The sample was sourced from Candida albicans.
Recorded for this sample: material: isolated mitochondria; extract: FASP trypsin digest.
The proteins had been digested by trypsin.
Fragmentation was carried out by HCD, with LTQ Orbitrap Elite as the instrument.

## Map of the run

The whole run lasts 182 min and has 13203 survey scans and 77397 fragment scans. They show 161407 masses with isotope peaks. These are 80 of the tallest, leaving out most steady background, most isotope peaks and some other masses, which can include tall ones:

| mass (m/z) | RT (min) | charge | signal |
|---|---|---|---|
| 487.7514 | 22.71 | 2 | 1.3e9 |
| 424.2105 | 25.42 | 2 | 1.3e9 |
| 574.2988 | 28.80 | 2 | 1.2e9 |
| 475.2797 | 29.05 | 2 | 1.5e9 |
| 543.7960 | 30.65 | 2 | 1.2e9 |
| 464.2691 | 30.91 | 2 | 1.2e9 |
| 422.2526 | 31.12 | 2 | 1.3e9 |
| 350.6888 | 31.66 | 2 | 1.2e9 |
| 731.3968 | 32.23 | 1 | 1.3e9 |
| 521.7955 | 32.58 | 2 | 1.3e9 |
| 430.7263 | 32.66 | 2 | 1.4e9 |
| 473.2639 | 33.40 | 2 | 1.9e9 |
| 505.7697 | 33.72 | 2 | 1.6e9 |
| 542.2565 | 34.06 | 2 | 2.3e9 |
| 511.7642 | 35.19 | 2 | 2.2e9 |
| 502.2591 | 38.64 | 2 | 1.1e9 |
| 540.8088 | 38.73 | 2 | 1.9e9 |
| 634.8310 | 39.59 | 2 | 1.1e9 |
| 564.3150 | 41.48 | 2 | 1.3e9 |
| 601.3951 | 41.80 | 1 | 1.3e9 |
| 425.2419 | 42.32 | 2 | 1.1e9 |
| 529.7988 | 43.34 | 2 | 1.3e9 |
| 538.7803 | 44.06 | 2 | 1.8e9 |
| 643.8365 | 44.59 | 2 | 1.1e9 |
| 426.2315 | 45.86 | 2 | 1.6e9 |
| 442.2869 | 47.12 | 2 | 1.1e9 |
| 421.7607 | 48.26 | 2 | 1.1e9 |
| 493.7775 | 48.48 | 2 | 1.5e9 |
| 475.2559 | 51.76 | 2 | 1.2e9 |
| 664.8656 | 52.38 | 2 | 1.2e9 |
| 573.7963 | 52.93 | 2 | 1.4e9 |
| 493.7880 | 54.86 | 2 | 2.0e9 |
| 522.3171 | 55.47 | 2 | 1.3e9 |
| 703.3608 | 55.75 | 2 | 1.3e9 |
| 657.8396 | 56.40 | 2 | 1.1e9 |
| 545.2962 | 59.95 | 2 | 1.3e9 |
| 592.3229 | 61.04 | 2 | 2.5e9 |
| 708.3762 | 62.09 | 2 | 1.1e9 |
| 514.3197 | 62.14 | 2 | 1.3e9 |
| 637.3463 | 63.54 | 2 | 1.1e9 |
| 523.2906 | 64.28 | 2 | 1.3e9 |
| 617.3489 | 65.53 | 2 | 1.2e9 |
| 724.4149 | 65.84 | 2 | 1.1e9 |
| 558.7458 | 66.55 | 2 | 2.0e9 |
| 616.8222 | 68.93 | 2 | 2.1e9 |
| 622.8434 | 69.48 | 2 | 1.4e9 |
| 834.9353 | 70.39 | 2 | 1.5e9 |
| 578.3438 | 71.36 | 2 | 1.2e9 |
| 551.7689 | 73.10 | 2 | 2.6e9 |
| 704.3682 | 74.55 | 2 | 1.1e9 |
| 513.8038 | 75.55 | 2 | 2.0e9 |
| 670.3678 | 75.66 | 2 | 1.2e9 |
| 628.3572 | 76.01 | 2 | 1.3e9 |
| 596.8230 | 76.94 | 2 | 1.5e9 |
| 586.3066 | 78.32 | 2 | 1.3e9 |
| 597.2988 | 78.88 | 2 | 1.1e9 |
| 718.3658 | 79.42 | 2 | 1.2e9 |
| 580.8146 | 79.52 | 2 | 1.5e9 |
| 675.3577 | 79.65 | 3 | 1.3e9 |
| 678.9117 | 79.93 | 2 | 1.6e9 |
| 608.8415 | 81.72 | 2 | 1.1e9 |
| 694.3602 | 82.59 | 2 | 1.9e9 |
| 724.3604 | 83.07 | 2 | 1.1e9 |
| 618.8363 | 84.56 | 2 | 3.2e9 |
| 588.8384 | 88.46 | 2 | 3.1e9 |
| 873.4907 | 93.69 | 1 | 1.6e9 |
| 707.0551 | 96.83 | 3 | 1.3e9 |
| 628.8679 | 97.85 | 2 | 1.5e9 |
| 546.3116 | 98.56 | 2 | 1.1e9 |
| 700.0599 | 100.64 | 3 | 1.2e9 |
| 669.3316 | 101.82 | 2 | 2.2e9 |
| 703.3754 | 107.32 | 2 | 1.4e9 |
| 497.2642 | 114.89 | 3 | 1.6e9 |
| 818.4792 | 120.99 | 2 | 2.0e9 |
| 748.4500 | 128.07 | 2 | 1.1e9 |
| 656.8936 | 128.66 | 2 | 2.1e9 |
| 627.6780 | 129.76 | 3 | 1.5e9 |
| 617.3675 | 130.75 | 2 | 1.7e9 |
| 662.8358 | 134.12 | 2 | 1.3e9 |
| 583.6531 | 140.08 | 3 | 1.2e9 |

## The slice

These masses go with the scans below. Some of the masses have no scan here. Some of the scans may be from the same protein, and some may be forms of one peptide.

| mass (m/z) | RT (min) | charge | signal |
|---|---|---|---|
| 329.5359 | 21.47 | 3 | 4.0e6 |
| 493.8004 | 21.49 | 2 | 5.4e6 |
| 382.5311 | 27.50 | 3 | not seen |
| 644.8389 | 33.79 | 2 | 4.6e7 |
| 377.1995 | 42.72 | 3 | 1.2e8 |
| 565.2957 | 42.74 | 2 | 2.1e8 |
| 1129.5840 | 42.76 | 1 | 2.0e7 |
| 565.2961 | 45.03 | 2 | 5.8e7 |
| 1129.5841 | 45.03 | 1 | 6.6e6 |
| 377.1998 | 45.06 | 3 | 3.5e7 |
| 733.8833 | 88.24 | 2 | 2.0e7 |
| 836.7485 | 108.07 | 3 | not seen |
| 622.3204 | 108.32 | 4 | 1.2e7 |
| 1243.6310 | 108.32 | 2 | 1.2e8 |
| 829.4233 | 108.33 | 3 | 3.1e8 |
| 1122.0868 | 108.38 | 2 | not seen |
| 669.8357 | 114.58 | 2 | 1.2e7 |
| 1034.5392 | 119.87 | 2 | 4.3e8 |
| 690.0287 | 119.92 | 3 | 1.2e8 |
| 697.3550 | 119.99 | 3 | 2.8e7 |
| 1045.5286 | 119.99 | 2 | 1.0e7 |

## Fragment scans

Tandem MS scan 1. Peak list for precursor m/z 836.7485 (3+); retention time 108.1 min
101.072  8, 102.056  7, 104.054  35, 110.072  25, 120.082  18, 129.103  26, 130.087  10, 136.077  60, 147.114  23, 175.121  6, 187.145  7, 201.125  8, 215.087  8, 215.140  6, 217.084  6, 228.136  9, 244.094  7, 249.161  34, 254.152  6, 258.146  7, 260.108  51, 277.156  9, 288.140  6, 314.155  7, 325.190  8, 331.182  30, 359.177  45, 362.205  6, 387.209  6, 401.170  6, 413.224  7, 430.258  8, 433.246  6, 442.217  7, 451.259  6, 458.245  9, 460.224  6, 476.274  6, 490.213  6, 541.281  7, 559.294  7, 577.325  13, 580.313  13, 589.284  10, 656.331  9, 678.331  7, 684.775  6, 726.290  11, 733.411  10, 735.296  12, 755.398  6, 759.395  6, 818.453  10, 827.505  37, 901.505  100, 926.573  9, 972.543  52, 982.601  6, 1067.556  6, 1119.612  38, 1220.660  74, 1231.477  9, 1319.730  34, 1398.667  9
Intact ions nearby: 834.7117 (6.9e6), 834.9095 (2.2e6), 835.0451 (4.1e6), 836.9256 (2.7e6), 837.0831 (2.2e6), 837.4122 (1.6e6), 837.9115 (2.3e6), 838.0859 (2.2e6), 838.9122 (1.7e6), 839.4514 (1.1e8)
Assignments: 147.114 y1, 827.505 y8, 926.573 y9, 244.094 b2, 1231.477 b11, 684.775 b12^2+, 735.296 b13^2+, 129.103 y1-H2O, 130.087 y1-NH3, 726.290 b13-H2O^2+, 102.056 a1, 254.152 internal VPG, 258.146 internal SGI, 101.072 imm Q, 110.072 imm H, 136.077 imm Y
Interpretation: ENTEGEYSGIEHTIVPGVVQSIK + a sodium ion in place of a proton (+21.982 Da) (site open) [tentative]
From: Isocitrate dehydrogenase [NAD] subunit 2, mitochondrial (IDH2, A0A1D8PGS5), if the peptide is right

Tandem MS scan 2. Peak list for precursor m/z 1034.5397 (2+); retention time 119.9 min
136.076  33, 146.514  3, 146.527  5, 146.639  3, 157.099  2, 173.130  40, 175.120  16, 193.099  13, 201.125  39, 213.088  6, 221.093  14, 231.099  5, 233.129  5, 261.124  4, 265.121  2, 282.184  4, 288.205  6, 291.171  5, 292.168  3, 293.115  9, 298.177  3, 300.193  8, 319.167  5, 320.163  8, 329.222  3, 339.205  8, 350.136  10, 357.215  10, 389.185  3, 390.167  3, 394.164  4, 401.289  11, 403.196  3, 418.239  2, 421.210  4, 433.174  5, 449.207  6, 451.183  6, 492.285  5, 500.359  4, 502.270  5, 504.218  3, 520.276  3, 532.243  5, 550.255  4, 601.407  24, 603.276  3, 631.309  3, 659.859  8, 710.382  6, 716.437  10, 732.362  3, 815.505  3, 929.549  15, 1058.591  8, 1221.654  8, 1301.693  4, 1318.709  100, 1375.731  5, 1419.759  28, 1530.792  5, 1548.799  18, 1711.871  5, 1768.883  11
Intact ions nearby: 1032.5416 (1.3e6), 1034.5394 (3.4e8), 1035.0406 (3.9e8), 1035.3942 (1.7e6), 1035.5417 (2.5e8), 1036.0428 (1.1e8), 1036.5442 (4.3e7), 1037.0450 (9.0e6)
Assignments: 175.120 y1, 288.205 y2, 401.289 y3, 500.359 y4, 601.407 y5, 716.437 y6, 815.505 y7, 929.549 y8, 1058.591 y9, 1221.654 y10, 1318.709 y11, 659.859 y11^2+, 1419.759 y12, 710.382 y12^2+, 1548.799 y13, 1711.871 y14, 1768.883 y15, 201.125 b2, 300.193 b3, 357.215 b4, 520.276 b5, 1301.693 y11-NH3, 1530.792 y13-H2O, 282.184 b3-H2O, 339.205 b4-H2O, 502.270 b5-H2O, 631.309 b6-H2O, 732.362 b7-H2O, 173.130 a2, 329.222 a4, 492.285 a5, 157.099 internal VG, 193.099 internal GY-CO, 213.088 internal ET-H2O, 221.093 internal GY, 231.099 internal ET, 233.129 internal PY-CO, 261.124 internal PY, 265.121 internal YE-CO, 293.115 internal YE, 320.163 internal VGY, 350.136 internal GYE, 390.167 internal PYE, 394.164 internal YET, 449.207 internal VGYE, 451.183 internal GYET, 136.076 imm Y
Interpretation: SIVGYETPYENVDTVLIR [firm]
From: Isocitrate dehydrogenase [NAD] subunit 2, mitochondrial (IDH2, A0A1D8PGS5)

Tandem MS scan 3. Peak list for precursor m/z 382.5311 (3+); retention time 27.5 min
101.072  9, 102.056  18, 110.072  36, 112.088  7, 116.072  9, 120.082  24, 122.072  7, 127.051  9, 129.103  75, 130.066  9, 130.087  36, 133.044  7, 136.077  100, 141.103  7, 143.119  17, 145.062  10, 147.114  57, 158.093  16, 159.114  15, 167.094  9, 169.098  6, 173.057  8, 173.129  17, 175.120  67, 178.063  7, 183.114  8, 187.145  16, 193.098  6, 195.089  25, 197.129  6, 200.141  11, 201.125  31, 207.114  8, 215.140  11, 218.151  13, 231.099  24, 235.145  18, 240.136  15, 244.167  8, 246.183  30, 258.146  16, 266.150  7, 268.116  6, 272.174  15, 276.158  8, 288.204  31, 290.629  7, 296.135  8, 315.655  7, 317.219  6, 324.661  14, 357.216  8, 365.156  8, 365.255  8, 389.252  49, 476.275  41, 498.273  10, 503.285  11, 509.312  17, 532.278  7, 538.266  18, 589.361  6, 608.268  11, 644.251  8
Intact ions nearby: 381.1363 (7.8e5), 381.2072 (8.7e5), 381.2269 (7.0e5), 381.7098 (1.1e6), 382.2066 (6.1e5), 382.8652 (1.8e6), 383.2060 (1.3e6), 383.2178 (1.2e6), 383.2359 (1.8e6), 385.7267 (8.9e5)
Assignments: 175.120 y1, 288.204 y2, 389.252 y3, 195.089 b2, 296.135 b3, 644.251 b6, 158.093 y1-NH3, 365.156 b4-H2O, 167.094 a2, 110.072 imm H, 112.088 imm R-NH3
Interpretation: GHTSM(ox)NLTLR [firm]
From: Isocitrate dehydrogenase [NAD] subunit 2, mitochondrial (IDH2, A0A1D8PGS5)

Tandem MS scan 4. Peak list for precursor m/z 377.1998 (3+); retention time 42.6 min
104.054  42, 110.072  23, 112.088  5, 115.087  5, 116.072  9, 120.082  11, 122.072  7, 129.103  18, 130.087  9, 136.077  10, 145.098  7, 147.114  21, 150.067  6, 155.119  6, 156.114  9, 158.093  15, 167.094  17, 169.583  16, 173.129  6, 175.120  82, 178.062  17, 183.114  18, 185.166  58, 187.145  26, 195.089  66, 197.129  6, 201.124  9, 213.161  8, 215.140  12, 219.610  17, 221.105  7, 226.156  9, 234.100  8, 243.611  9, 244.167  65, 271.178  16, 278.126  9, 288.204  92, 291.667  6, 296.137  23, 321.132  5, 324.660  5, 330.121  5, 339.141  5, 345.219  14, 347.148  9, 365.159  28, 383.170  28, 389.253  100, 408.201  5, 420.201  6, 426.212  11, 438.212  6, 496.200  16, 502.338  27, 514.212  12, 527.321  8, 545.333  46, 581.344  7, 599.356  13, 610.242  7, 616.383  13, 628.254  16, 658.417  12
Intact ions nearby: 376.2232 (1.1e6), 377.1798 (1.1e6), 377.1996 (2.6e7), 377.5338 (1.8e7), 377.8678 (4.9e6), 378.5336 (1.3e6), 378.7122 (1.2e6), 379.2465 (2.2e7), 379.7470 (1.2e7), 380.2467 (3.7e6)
Compared with scan 3, this peptide measures about 15.99 Da lighter. Recurring here: that scan's b2, b3, y1, y2 and y3. Shifted by that mass: scan 3's b6 to 628.254.
Assignments: 175.120 y1, 288.204 y2, 389.253 y3, 502.338 y4, 616.383 y5, 195.089 b2, 296.137 b3, 383.170 b4, 514.212 b5, 628.254 b6, 158.093 y1-NH3, 271.178 y2-NH3, 599.356 y5-NH3, 278.126 b3-H2O, 365.159 b4-H2O, 496.200 b5-H2O, 610.242 b6-H2O, 167.094 a2, 187.145 internal LT-CO, 197.129 internal LT-H2O, 215.140 internal LT, 104.054 imm M, 110.072 imm H, 112.088 imm R-NH3
Interpretation: GHTSMNLTLR [firm]
From: Isocitrate dehydrogenase [NAD] subunit 2, mitochondrial (IDH2, A0A1D8PGS5)

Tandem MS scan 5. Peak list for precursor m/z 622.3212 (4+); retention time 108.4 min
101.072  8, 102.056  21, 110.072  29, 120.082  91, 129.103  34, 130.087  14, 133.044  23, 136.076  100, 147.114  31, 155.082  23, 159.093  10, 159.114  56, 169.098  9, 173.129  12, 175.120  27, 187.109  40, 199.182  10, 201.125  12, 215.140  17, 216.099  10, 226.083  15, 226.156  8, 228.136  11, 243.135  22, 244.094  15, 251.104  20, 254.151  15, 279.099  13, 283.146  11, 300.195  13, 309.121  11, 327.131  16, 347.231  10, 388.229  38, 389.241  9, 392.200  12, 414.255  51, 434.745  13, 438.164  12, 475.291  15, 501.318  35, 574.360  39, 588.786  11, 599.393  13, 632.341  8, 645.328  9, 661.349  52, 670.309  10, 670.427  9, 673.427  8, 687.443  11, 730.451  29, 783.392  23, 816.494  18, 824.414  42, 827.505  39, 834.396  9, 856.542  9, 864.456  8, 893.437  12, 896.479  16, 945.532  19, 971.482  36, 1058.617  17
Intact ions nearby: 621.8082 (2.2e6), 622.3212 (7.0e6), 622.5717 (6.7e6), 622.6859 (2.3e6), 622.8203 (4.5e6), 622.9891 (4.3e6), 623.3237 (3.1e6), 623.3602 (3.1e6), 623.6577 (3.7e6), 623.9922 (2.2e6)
Assignments: 147.114 y1, 347.231 y3, 475.291 y4, 574.360 y5, 673.427 y6, 730.451 y7, 827.505 y8, 414.255 y8^2+, 244.094 b2, 129.103 y1-H2O, 130.087 y1-NH3, 226.083 b2-H2O, 327.131 b3-H2O, 102.056 a1, 216.099 a2, 254.151 internal VPG, 101.072 imm Q, 110.072 imm H, 136.076 imm Y
Interpretation: ENTEGEYSGIEHTIVPGVVQSIK [good]
From: Isocitrate dehydrogenase [NAD] subunit 2, mitochondrial (IDH2, A0A1D8PGS5)

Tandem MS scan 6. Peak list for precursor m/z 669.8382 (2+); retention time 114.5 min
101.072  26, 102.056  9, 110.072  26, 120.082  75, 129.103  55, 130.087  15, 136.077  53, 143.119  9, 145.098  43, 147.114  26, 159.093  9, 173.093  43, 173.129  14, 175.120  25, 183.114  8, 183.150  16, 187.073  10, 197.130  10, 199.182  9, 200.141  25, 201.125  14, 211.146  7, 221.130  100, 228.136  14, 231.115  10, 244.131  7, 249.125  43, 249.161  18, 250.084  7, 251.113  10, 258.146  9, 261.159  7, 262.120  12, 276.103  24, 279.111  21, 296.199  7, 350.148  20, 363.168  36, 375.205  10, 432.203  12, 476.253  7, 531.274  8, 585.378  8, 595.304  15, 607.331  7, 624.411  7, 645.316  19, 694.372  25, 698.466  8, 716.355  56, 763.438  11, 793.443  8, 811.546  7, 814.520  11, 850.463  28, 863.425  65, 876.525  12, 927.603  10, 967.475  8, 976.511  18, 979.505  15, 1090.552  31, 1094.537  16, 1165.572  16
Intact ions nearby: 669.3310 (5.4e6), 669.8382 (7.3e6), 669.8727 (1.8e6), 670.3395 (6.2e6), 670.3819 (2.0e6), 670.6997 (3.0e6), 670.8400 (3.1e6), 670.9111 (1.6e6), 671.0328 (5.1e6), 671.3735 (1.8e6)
Assignments: 276.103 y2, 432.203 y3, 531.274 y4, 645.316 y5, 716.355 y6, 863.425 y7, 976.511 y8, 1090.552 y9, 249.125 b2, 363.168 b3, 476.253 b4, 231.115 b2-H2O, 221.130 a2, 375.205 internal FNL, 120.082 imm F
Interpretation: TFNLFANVRPC(cam) [firm]
From: Isocitrate dehydrogenase [NAD] subunit 2, mitochondrial (IDH2, A0A1D8PGS5)

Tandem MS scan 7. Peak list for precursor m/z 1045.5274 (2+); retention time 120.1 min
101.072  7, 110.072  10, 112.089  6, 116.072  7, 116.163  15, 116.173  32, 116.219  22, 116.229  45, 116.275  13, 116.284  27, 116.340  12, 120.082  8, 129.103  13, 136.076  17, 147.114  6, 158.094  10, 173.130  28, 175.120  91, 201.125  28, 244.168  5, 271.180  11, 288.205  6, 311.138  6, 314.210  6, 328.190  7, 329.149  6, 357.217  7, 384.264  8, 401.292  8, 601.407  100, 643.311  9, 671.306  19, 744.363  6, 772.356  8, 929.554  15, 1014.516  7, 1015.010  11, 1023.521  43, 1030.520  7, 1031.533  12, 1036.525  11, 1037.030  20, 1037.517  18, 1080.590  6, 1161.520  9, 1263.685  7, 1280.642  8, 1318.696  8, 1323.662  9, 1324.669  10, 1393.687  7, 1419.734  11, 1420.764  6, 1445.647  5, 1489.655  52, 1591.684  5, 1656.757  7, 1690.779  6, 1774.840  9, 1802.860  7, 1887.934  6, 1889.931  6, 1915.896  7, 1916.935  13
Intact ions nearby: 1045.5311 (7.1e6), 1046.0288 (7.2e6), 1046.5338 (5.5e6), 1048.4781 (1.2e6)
Compared with scan 2, this peptide measures about 21.98 Da heavier. Shared peaks include that scan's b4, y1, y2, y3, y5, y8, y11 and y12.
Assignments: 175.120 y1, 288.205 y2, 401.292 y3, 601.407 y5, 929.554 y8, 1318.696 y11, 1419.734 y12, 1889.931 y16, 201.125 b2, 357.217 b4, 671.306 b6, 772.356 b7, 1161.520 b10, 1489.655 b13, 1802.860 b16, 158.094 y1-NH3, 271.180 y2-NH3, 384.264 y3-NH3, 173.130 a2, 643.311 a6, 744.363 a7, 1036.525 p-H2O^2+, 1037.030 p-NH3^2+, 314.210 internal TVL, 329.149 internal NVD, 112.089 imm R-NH3, 136.076 imm Y
Interpretation: SIVGYETPYENVDTVLIR + a sodium ion in place of a proton (+21.982 Da) (site open) [good]
From: Isocitrate dehydrogenase [NAD] subunit 2, mitochondrial (IDH2, A0A1D8PGS5)

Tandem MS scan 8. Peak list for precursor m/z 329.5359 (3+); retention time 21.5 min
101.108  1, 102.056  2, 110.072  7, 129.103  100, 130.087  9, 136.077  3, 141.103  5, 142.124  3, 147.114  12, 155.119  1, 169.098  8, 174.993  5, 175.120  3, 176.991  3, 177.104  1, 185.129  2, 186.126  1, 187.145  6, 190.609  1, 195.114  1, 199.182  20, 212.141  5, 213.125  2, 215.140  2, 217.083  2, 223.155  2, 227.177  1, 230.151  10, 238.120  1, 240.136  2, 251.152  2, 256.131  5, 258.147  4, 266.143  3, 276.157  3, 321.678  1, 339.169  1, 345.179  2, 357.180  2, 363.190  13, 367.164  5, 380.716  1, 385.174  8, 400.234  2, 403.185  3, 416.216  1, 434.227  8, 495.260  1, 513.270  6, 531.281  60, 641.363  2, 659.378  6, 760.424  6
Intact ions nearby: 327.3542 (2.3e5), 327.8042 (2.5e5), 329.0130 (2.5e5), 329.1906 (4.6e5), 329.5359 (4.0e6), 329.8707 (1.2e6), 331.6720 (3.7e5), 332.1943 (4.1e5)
Assignments: 147.114 y1, 276.157 y2, 363.190 y3, 434.227 y4, 531.281 y5, 266.143 y5^2+, 659.378 y6, 760.424 y7, 380.716 y7^2+, 227.177 b2, 129.103 y1-H2O, 130.087 y1-NH3, 258.147 y2-H2O, 345.179 y3-H2O, 416.216 y4-H2O, 513.270 y5-H2O, 641.363 y6-H2O, 321.678 y6-NH3^2+, 199.182 a2, 141.103 internal PA-CO, 169.098 internal PA, 187.145 internal IT-CO, 212.141 internal TK-H2O, 215.140 internal IT, 217.083 internal SE, 230.151 internal TK, 238.120 internal PAS-H2O, 256.131 internal PAS, 385.174 internal PASE, 101.108 imm K, 102.056 imm E
Interpretation: LITKPASEK [firm]
From: Isocitrate dehydrogenase [NAD] subunit 2, mitochondrial (IDH2, A0A1D8PGS5)

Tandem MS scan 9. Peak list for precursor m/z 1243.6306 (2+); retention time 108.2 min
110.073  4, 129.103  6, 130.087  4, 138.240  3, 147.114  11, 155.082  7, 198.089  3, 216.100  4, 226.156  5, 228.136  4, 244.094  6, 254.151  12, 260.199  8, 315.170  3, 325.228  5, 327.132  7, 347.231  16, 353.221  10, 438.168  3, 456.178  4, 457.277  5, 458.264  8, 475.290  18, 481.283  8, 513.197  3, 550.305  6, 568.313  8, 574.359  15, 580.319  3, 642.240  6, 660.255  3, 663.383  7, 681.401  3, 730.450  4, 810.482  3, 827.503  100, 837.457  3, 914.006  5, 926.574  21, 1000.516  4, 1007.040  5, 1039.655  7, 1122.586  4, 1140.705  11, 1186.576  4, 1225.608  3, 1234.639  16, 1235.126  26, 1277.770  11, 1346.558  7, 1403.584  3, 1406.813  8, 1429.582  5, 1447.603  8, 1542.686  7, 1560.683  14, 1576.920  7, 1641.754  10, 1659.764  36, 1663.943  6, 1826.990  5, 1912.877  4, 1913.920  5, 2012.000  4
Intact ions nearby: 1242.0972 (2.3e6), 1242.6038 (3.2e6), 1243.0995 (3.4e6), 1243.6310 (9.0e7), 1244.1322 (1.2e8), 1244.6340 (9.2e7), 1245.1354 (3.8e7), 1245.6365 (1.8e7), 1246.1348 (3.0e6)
Same neutral mass as scan 5, at another charge and at about the same time. Recurring here: scan 5's b2, y1, y3, y4, y5, y7 and y8.
Assignments: 147.114 y1, 260.199 y2, 347.231 y3, 475.290 y4, 574.359 y5, 730.450 y7, 827.503 y8, 926.574 y9, 1039.655 y10, 1140.705 y11, 1277.770 y12, 1406.813 y13, 1576.920 y15, 1663.943 y16, 1826.990 y17, 914.006 y17^2+, 1007.040 y19^2+, 244.094 b2, 660.255 b6, 1346.558 b12, 1447.603 b13, 1560.683 b14, 1659.764 b15, 1912.877 b18, 2012.000 b19, 129.103 y1-H2O, 130.087 y1-NH3, 457.277 y4-H2O, 458.264 y4-NH3, 810.482 y8-NH3, 327.132 b3-H2O, 456.178 b4-H2O, 513.197 b5-H2O, 642.240 b6-H2O, 1429.582 b13-H2O, 1542.686 b14-H2O, 1641.754 b15-H2O, 216.100 a2, 1234.639 p-H2O^2+, 1235.126 p-NH3^2+, 155.082 internal PG, 228.136 internal VQ, 254.151 internal VPG, 315.170 internal VQS, 353.221 internal VPGV, 481.283 internal PGVVQ, 568.313 internal PGVVQS, 110.073 imm H
Interpretation: ENTEGEYSGIEHTIVPGVVQSIK [firm]
From: Isocitrate dehydrogenase [NAD] subunit 2, mitochondrial (IDH2, A0A1D8PGS5)

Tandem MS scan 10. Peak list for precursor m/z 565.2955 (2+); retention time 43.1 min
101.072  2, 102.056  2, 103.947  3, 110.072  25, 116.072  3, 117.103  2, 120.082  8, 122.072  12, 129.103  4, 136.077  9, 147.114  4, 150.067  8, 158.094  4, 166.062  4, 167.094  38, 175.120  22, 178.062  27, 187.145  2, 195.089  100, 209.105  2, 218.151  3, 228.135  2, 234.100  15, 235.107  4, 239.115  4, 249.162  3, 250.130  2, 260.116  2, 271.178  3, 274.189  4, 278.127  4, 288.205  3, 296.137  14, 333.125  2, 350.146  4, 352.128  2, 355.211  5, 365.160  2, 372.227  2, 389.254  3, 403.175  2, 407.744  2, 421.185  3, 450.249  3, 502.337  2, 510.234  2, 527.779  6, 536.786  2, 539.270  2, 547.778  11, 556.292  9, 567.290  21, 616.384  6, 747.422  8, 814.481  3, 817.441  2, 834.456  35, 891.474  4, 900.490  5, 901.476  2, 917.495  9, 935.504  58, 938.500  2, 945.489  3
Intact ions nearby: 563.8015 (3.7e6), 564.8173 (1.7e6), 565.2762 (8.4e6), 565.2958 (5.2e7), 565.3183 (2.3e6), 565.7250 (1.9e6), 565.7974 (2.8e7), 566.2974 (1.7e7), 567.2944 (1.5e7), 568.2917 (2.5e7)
The same neutral mass as scan 4, at another charge and at about the same time. Shared peaks include that scan's b2, b3, y1, y2, y3, y4 and y5.
Assignments: 175.120 y1, 288.205 y2, 389.254 y3, 502.337 y4, 616.384 y5, 747.422 y6, 834.456 y7, 935.504 y8, 536.786 y9^2+, 195.089 b2, 296.137 b3, 158.094 y1-NH3, 271.178 y2-NH3, 372.227 y3-NH3, 917.495 y8-H2O, 527.779 y9-H2O^2+, 278.127 b3-H2O, 365.160 b4-H2O, 167.094 a2, 556.292 p-H2O^2+, 228.135 internal NL, 239.115 internal HT, 333.125 internal SMN, 110.072 imm H
Interpretation: GHTSMNLTLR [firm]
From: Isocitrate dehydrogenase [NAD] subunit 2, mitochondrial (IDH2, A0A1D8PGS5)

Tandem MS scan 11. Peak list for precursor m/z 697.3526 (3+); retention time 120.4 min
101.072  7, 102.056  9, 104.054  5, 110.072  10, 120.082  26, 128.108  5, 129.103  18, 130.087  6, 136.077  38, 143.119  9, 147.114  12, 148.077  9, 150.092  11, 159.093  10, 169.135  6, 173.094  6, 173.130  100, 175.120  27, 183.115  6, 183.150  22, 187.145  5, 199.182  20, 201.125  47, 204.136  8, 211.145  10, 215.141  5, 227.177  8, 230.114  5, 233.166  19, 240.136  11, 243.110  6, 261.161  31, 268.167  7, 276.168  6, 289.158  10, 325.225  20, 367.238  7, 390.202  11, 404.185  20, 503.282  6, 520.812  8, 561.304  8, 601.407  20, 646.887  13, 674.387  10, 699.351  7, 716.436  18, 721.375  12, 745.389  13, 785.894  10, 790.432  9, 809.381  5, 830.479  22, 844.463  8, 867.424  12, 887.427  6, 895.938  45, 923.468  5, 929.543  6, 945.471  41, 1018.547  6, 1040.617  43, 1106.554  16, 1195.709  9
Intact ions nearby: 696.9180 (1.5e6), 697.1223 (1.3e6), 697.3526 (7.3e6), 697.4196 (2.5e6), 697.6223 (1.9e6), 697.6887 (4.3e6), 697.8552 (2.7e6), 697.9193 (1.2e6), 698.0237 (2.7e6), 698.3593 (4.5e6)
Same neutral mass as scan 7, at another charge and at about the same time. A modification may sit on another residue here, which would move the fragments between the two sites. The peaks in common include scan 7's b2, y1, y5 and y8.
Assignments: 175.120 y1, 601.407 y5, 716.436 y6, 929.543 y8, 721.375 y12^2+, 785.894 y13^2+, 867.424 y14^2+, 895.938 y15^2+, 945.471 y16^2+, 201.125 b2, 887.427 y15-NH3^2+, 183.115 b2-H2O, 173.130 a2, 199.182 internal LI-CO, 227.177 internal LI, 102.056 imm E, 136.077 imm Y
Interpretation: SIVGYETPYENVDTVLIR with a sodium ion in place of a proton (+21.982 Da) (unlocalised) [good]
From: Isocitrate dehydrogenase [NAD] subunit 2, mitochondrial (IDH2, A0A1D8PGS5)

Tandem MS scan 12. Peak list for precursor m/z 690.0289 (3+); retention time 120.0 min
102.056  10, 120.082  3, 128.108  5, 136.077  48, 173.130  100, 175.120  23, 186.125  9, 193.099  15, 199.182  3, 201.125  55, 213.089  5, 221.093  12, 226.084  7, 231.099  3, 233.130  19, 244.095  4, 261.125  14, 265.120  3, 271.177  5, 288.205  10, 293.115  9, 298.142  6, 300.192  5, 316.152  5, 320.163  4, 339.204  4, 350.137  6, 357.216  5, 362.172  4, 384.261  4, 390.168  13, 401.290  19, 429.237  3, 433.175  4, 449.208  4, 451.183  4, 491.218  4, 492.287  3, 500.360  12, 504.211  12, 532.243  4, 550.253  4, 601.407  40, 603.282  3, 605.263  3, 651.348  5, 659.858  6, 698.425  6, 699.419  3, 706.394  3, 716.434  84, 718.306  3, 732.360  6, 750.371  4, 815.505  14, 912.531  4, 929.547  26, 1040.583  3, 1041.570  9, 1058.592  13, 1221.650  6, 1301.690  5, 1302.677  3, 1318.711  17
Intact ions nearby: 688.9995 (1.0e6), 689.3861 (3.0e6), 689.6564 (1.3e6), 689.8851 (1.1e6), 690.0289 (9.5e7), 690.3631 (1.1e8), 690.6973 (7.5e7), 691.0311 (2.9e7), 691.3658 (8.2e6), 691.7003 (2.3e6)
The same neutral mass as scan 2, in a different charge state and at about the same time. The peaks in common include that scan's y5, y6, y7, y8, y9, y10, y11 and y11^2+.
Assignments: 175.120 y1, 288.205 y2, 401.290 y3, 500.360 y4, 601.407 y5, 716.434 y6, 815.505 y7, 929.547 y8, 1058.592 y9, 1221.650 y10, 1318.711 y11, 659.858 y11^2+, 201.125 b2, 300.192 b3, 357.216 b4, 750.371 b7, 271.177 y2-NH3, 384.261 y3-NH3, 698.425 y6-H2O, 1040.583 y9-H2O, 1041.570 y9-NH3, 1301.690 y11-NH3, 651.348 y11-NH3^2+, 339.204 b4-H2O, 732.360 b7-H2O, 173.130 a2, 193.099 internal GY-CO, 213.089 internal ET-H2O, 221.093 internal GY, 226.084 internal EN-H2O, 231.099 internal ET, 233.130 internal PY-CO, 244.095 internal EN, 261.125 internal PY, 265.120 internal YE-CO, 293.115 internal YE, 298.142 internal VDT-H2O, 316.152 internal VDT, 320.163 internal VGY, 350.137 internal GYE, 362.172 internal TPY, 390.168 internal PYE, 429.237 internal DTVL, 449.208 internal VGYE, 451.183 internal GYET, 491.218 internal YETP, 504.211 internal PYEN, 603.282 internal PYENV, 718.306 internal PYENVD, 102.056 imm E, 136.077 imm Y
Interpretation: SIVGYETPYENVDTVLIR [firm]
From: Isocitrate dehydrogenase [NAD] subunit 2, mitochondrial (IDH2, A0A1D8PGS5)

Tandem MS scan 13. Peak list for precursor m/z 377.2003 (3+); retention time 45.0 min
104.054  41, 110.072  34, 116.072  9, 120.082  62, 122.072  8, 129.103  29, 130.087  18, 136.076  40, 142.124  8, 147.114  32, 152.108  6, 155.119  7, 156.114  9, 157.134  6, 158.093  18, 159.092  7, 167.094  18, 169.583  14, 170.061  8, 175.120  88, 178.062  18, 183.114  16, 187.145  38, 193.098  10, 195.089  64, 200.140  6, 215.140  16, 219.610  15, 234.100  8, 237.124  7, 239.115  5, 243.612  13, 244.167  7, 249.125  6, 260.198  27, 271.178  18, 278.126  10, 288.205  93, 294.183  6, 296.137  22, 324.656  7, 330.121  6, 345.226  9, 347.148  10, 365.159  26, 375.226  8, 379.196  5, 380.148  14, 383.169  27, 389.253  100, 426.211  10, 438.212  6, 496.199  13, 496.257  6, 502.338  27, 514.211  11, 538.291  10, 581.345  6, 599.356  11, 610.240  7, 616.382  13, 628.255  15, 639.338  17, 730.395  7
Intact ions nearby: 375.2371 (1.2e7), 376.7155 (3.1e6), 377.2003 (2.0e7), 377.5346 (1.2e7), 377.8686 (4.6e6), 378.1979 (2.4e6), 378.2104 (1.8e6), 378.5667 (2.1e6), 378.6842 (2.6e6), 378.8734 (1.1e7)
The same precursor as scan 4, but 2 min later. The peaks in common include scan 4's b4, b5, b6, y1, y2, y3, y4 and y5.
Assignments: 175.120 y1, 288.205 y2, 389.253 y3, 502.338 y4, 616.382 y5, 195.089 b2, 296.137 b3, 383.169 b4, 514.211 b5, 628.255 b6, 158.093 y1-NH3, 271.178 y2-NH3, 599.356 y5-NH3, 730.395 y6-NH3, 278.126 b3-H2O, 365.159 b4-H2O, 496.199 b5-H2O, 610.240 b6-H2O, 167.094 a2, 187.145 internal LT-CO, 215.140 internal LT, 239.115 internal HT, 104.054 imm M, 110.072 imm H
Interpretation: GHTSMNLTLR [firm]
From: Isocitrate dehydrogenase [NAD] subunit 2, mitochondrial (IDH2, A0A1D8PGS5)

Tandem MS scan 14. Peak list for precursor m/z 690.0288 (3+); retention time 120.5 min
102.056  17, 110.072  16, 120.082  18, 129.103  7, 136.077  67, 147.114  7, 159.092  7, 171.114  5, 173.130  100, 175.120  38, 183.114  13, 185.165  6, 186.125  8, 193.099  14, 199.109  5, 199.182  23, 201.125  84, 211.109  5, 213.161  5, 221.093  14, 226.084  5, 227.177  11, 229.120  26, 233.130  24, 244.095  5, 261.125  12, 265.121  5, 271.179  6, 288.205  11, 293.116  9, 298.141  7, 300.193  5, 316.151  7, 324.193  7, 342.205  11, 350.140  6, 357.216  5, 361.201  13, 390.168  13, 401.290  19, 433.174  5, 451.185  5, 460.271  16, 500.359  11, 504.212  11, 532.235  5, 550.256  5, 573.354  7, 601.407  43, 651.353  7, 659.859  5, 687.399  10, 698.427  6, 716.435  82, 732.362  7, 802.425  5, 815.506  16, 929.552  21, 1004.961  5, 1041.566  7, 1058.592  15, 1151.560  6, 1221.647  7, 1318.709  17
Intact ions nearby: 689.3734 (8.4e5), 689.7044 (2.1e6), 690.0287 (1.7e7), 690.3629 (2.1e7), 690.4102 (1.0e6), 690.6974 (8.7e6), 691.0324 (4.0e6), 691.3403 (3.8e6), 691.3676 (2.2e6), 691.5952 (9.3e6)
The same neutral mass as scan 2, in a different charge state. Recurring here: scan 2's y5, y6, y7, y8, y9, y10, y11 and y11^2+.
Assignments: 175.120 y1, 288.205 y2, 401.290 y3, 500.359 y4, 601.407 y5, 716.435 y6, 815.506 y7, 929.552 y8, 1058.592 y9, 1221.647 y10, 1318.709 y11, 659.859 y11^2+, 201.125 b2, 300.193 b3, 357.216 b4, 271.179 y2-NH3, 698.427 y6-H2O, 1041.566 y9-NH3, 183.114 b2-H2O, 732.362 b7-H2O, 173.130 a2, 171.114 internal TP-CO, 185.165 internal IV-CO, 193.099 internal GY-CO, 199.109 internal TP, 199.182 internal LI-CO, 213.161 internal IV, 221.093 internal GY, 226.084 internal EN-H2O, 227.177 internal LI, 233.130 internal PY-CO, 244.095 internal EN, 261.125 internal PY, 265.121 internal YE-CO, 293.116 internal YE, 298.141 internal VDT-H2O, 316.151 internal VDT, 350.140 internal GYE, 390.168 internal PYE, 451.185 internal GYET, 504.212 internal PYEN, 102.056 imm E, 136.077 imm Y
Interpretation: SIVGYETPYENVDTVLIR [firm]
From: Isocitrate dehydrogenase [NAD] subunit 2, mitochondrial (IDH2, A0A1D8PGS5)

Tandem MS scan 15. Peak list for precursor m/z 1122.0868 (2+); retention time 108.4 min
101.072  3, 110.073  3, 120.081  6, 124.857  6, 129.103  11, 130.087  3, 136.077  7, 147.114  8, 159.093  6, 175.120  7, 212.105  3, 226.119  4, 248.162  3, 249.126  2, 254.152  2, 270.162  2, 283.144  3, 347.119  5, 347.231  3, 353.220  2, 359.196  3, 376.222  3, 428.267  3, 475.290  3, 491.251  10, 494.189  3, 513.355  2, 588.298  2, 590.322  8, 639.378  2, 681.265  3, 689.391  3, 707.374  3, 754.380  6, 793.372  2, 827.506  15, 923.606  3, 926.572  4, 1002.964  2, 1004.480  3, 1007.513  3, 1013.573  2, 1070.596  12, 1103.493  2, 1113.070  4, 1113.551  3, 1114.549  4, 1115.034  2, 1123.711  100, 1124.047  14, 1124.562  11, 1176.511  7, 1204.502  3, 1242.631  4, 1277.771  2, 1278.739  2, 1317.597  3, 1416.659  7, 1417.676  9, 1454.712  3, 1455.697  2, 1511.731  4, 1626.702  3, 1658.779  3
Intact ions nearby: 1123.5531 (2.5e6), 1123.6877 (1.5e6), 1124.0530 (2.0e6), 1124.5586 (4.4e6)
Against scan 9, this peptide measures about 243.09 Da lighter. Recurring here: that scan's y1, y3, y4, y8, y9 and y12. Shifted by that mass: that scan's b13 to 1204.502 (b11 here), b14 to 1317.597 (b12 here), b15 to 1416.659 (b13 here).
Assignments: 147.114 y1, 347.231 y3, 475.290 y4, 827.506 y8, 926.572 y9, 1277.771 y12, 639.378 y12^2+, 1204.502 b11, 1317.597 b12, 1416.659 b13, 129.103 y1-H2O, 130.087 y1-NH3, 1113.070 p-H2O^2+, 1113.551 p-NH3^2+, 101.072 imm Q, 110.073 imm H, 136.077 imm Y
Interpretation: TEGEYSGIEHTIVPGVVQSIK [good]
From: Isocitrate dehydrogenase [NAD] subunit 2, mitochondrial (IDH2, A0A1D8PGS5)

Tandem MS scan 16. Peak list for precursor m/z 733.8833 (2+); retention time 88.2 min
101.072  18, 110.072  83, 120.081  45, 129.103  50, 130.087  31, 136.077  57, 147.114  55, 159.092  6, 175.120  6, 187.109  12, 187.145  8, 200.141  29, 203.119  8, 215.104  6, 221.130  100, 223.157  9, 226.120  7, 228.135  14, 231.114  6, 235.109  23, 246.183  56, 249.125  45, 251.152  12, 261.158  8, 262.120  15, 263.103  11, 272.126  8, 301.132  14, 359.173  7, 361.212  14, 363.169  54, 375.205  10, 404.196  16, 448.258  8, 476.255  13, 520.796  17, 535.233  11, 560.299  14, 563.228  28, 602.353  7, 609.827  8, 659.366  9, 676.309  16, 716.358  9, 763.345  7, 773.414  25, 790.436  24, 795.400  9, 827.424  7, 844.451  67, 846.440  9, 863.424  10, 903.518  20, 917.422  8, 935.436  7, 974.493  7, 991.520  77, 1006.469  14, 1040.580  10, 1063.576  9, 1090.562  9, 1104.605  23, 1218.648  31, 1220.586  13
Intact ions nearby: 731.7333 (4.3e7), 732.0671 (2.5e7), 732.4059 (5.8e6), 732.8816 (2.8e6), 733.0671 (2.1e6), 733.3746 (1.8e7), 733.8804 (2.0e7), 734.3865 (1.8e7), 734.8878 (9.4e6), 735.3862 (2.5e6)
Compared with scan 6, the neutral mass is about 128.09 Da heavier. Recurring here: that scan's b2, b3 and b4. Moved by the same mass: scan 6's y2 to 404.196 (y3 here), y3 to 560.299 (y4 here), y4 to 659.366 (y5 here), y5 to 773.414 (y6 here), y6 to 844.451 (y7 here).
Assignments: 147.114 y1, 404.196 y3, 560.299 y4, 659.366 y5, 773.414 y6, 844.451 y7, 991.520 y8, 1104.605 y9, 1218.648 y10, 609.827 y10^2+, 249.125 b2, 363.169 b3, 476.255 b4, 1063.576 b9, 129.103 y1-H2O, 130.087 y1-NH3, 827.424 y7-NH3, 974.493 y8-NH3, 231.114 b2-H2O, 221.130 a2, 448.258 a4, 200.141 internal NL-CO, 228.135 internal NL, 262.120 internal FN, 375.205 internal FNL, 120.081 imm F
Interpretation: TFNLFANVRPC(cam)K [firm]
From: Isocitrate dehydrogenase [NAD] subunit 2, mitochondrial (IDH2, A0A1D8PGS5)
Further peaks fit a co-eluting peptide: DFYHLSTAAVDVK/2 at m/z 733.37, with 246.183 y2, 263.103 b2, 361.212 y3, 563.228 b4, 602.353 y6, 676.309 b5, 763.345 b6, 790.436 y8, 903.518 y9, 935.436 b8, 1006.469 b9, 1040.580 y10

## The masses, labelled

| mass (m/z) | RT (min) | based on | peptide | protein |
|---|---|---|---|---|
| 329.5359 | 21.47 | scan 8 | LITKPASEK | IDH2 |
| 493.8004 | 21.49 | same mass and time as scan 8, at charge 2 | LITKPASEK | IDH2 |
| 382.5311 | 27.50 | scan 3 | GHTSM(ox)NLTLR | IDH2 |
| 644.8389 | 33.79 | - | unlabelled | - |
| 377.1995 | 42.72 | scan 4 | GHTSMNLTLR | IDH2 |
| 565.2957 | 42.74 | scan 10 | GHTSMNLTLR | IDH2 |
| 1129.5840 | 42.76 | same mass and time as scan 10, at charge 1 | GHTSMNLTLR | IDH2 |
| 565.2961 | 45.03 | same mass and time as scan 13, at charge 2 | GHTSMNLTLR | IDH2 |
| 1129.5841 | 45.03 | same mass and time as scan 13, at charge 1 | GHTSMNLTLR | IDH2 |
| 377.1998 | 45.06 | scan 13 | GHTSMNLTLR | IDH2 |
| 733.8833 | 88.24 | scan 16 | TFNLFANVRPC(cam)K | IDH2 |
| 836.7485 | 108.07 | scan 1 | ENTEGEYSGIEHTIVPGVVQSIK + a sodium ion in place of a proton (+21.982 Da) (site open) (only a guess) | IDH2, if the peptide is right |
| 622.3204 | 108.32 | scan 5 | ENTEGEYSGIEHTIVPGVVQSIK | IDH2 |
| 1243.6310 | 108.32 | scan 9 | ENTEGEYSGIEHTIVPGVVQSIK | IDH2 |
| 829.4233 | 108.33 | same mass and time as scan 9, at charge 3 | ENTEGEYSGIEHTIVPGVVQSIK | IDH2 |
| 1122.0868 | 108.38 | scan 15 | TEGEYSGIEHTIVPGVVQSIK | IDH2 |
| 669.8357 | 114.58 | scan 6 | TFNLFANVRPC(cam) | IDH2 |
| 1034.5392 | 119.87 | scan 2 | SIVGYETPYENVDTVLIR | IDH2 |
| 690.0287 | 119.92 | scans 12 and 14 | SIVGYETPYENVDTVLIR | IDH2 |
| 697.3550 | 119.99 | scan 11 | SIVGYETPYENVDTVLIR + a sodium ion in place of a proton (+21.982 Da) (site open) | IDH2 |
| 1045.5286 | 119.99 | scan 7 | SIVGYETPYENVDTVLIR with a sodium ion in place of a proton (+21.982 Da); the site is not settled | IDH2 |

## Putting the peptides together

- Scans 2, 3, 4, 5, 6, 7, 8, 9, 10, 11, 12, 13, 14, 15 and 16: 7 peptides of Isocitrate dehydrogenase [NAD] subunit 2, mitochondrial (IDH2, A0A1D8PGS5). These scans cover residues 111-120 and 122-183 of its 369 residues. Scan 1 may belong here too.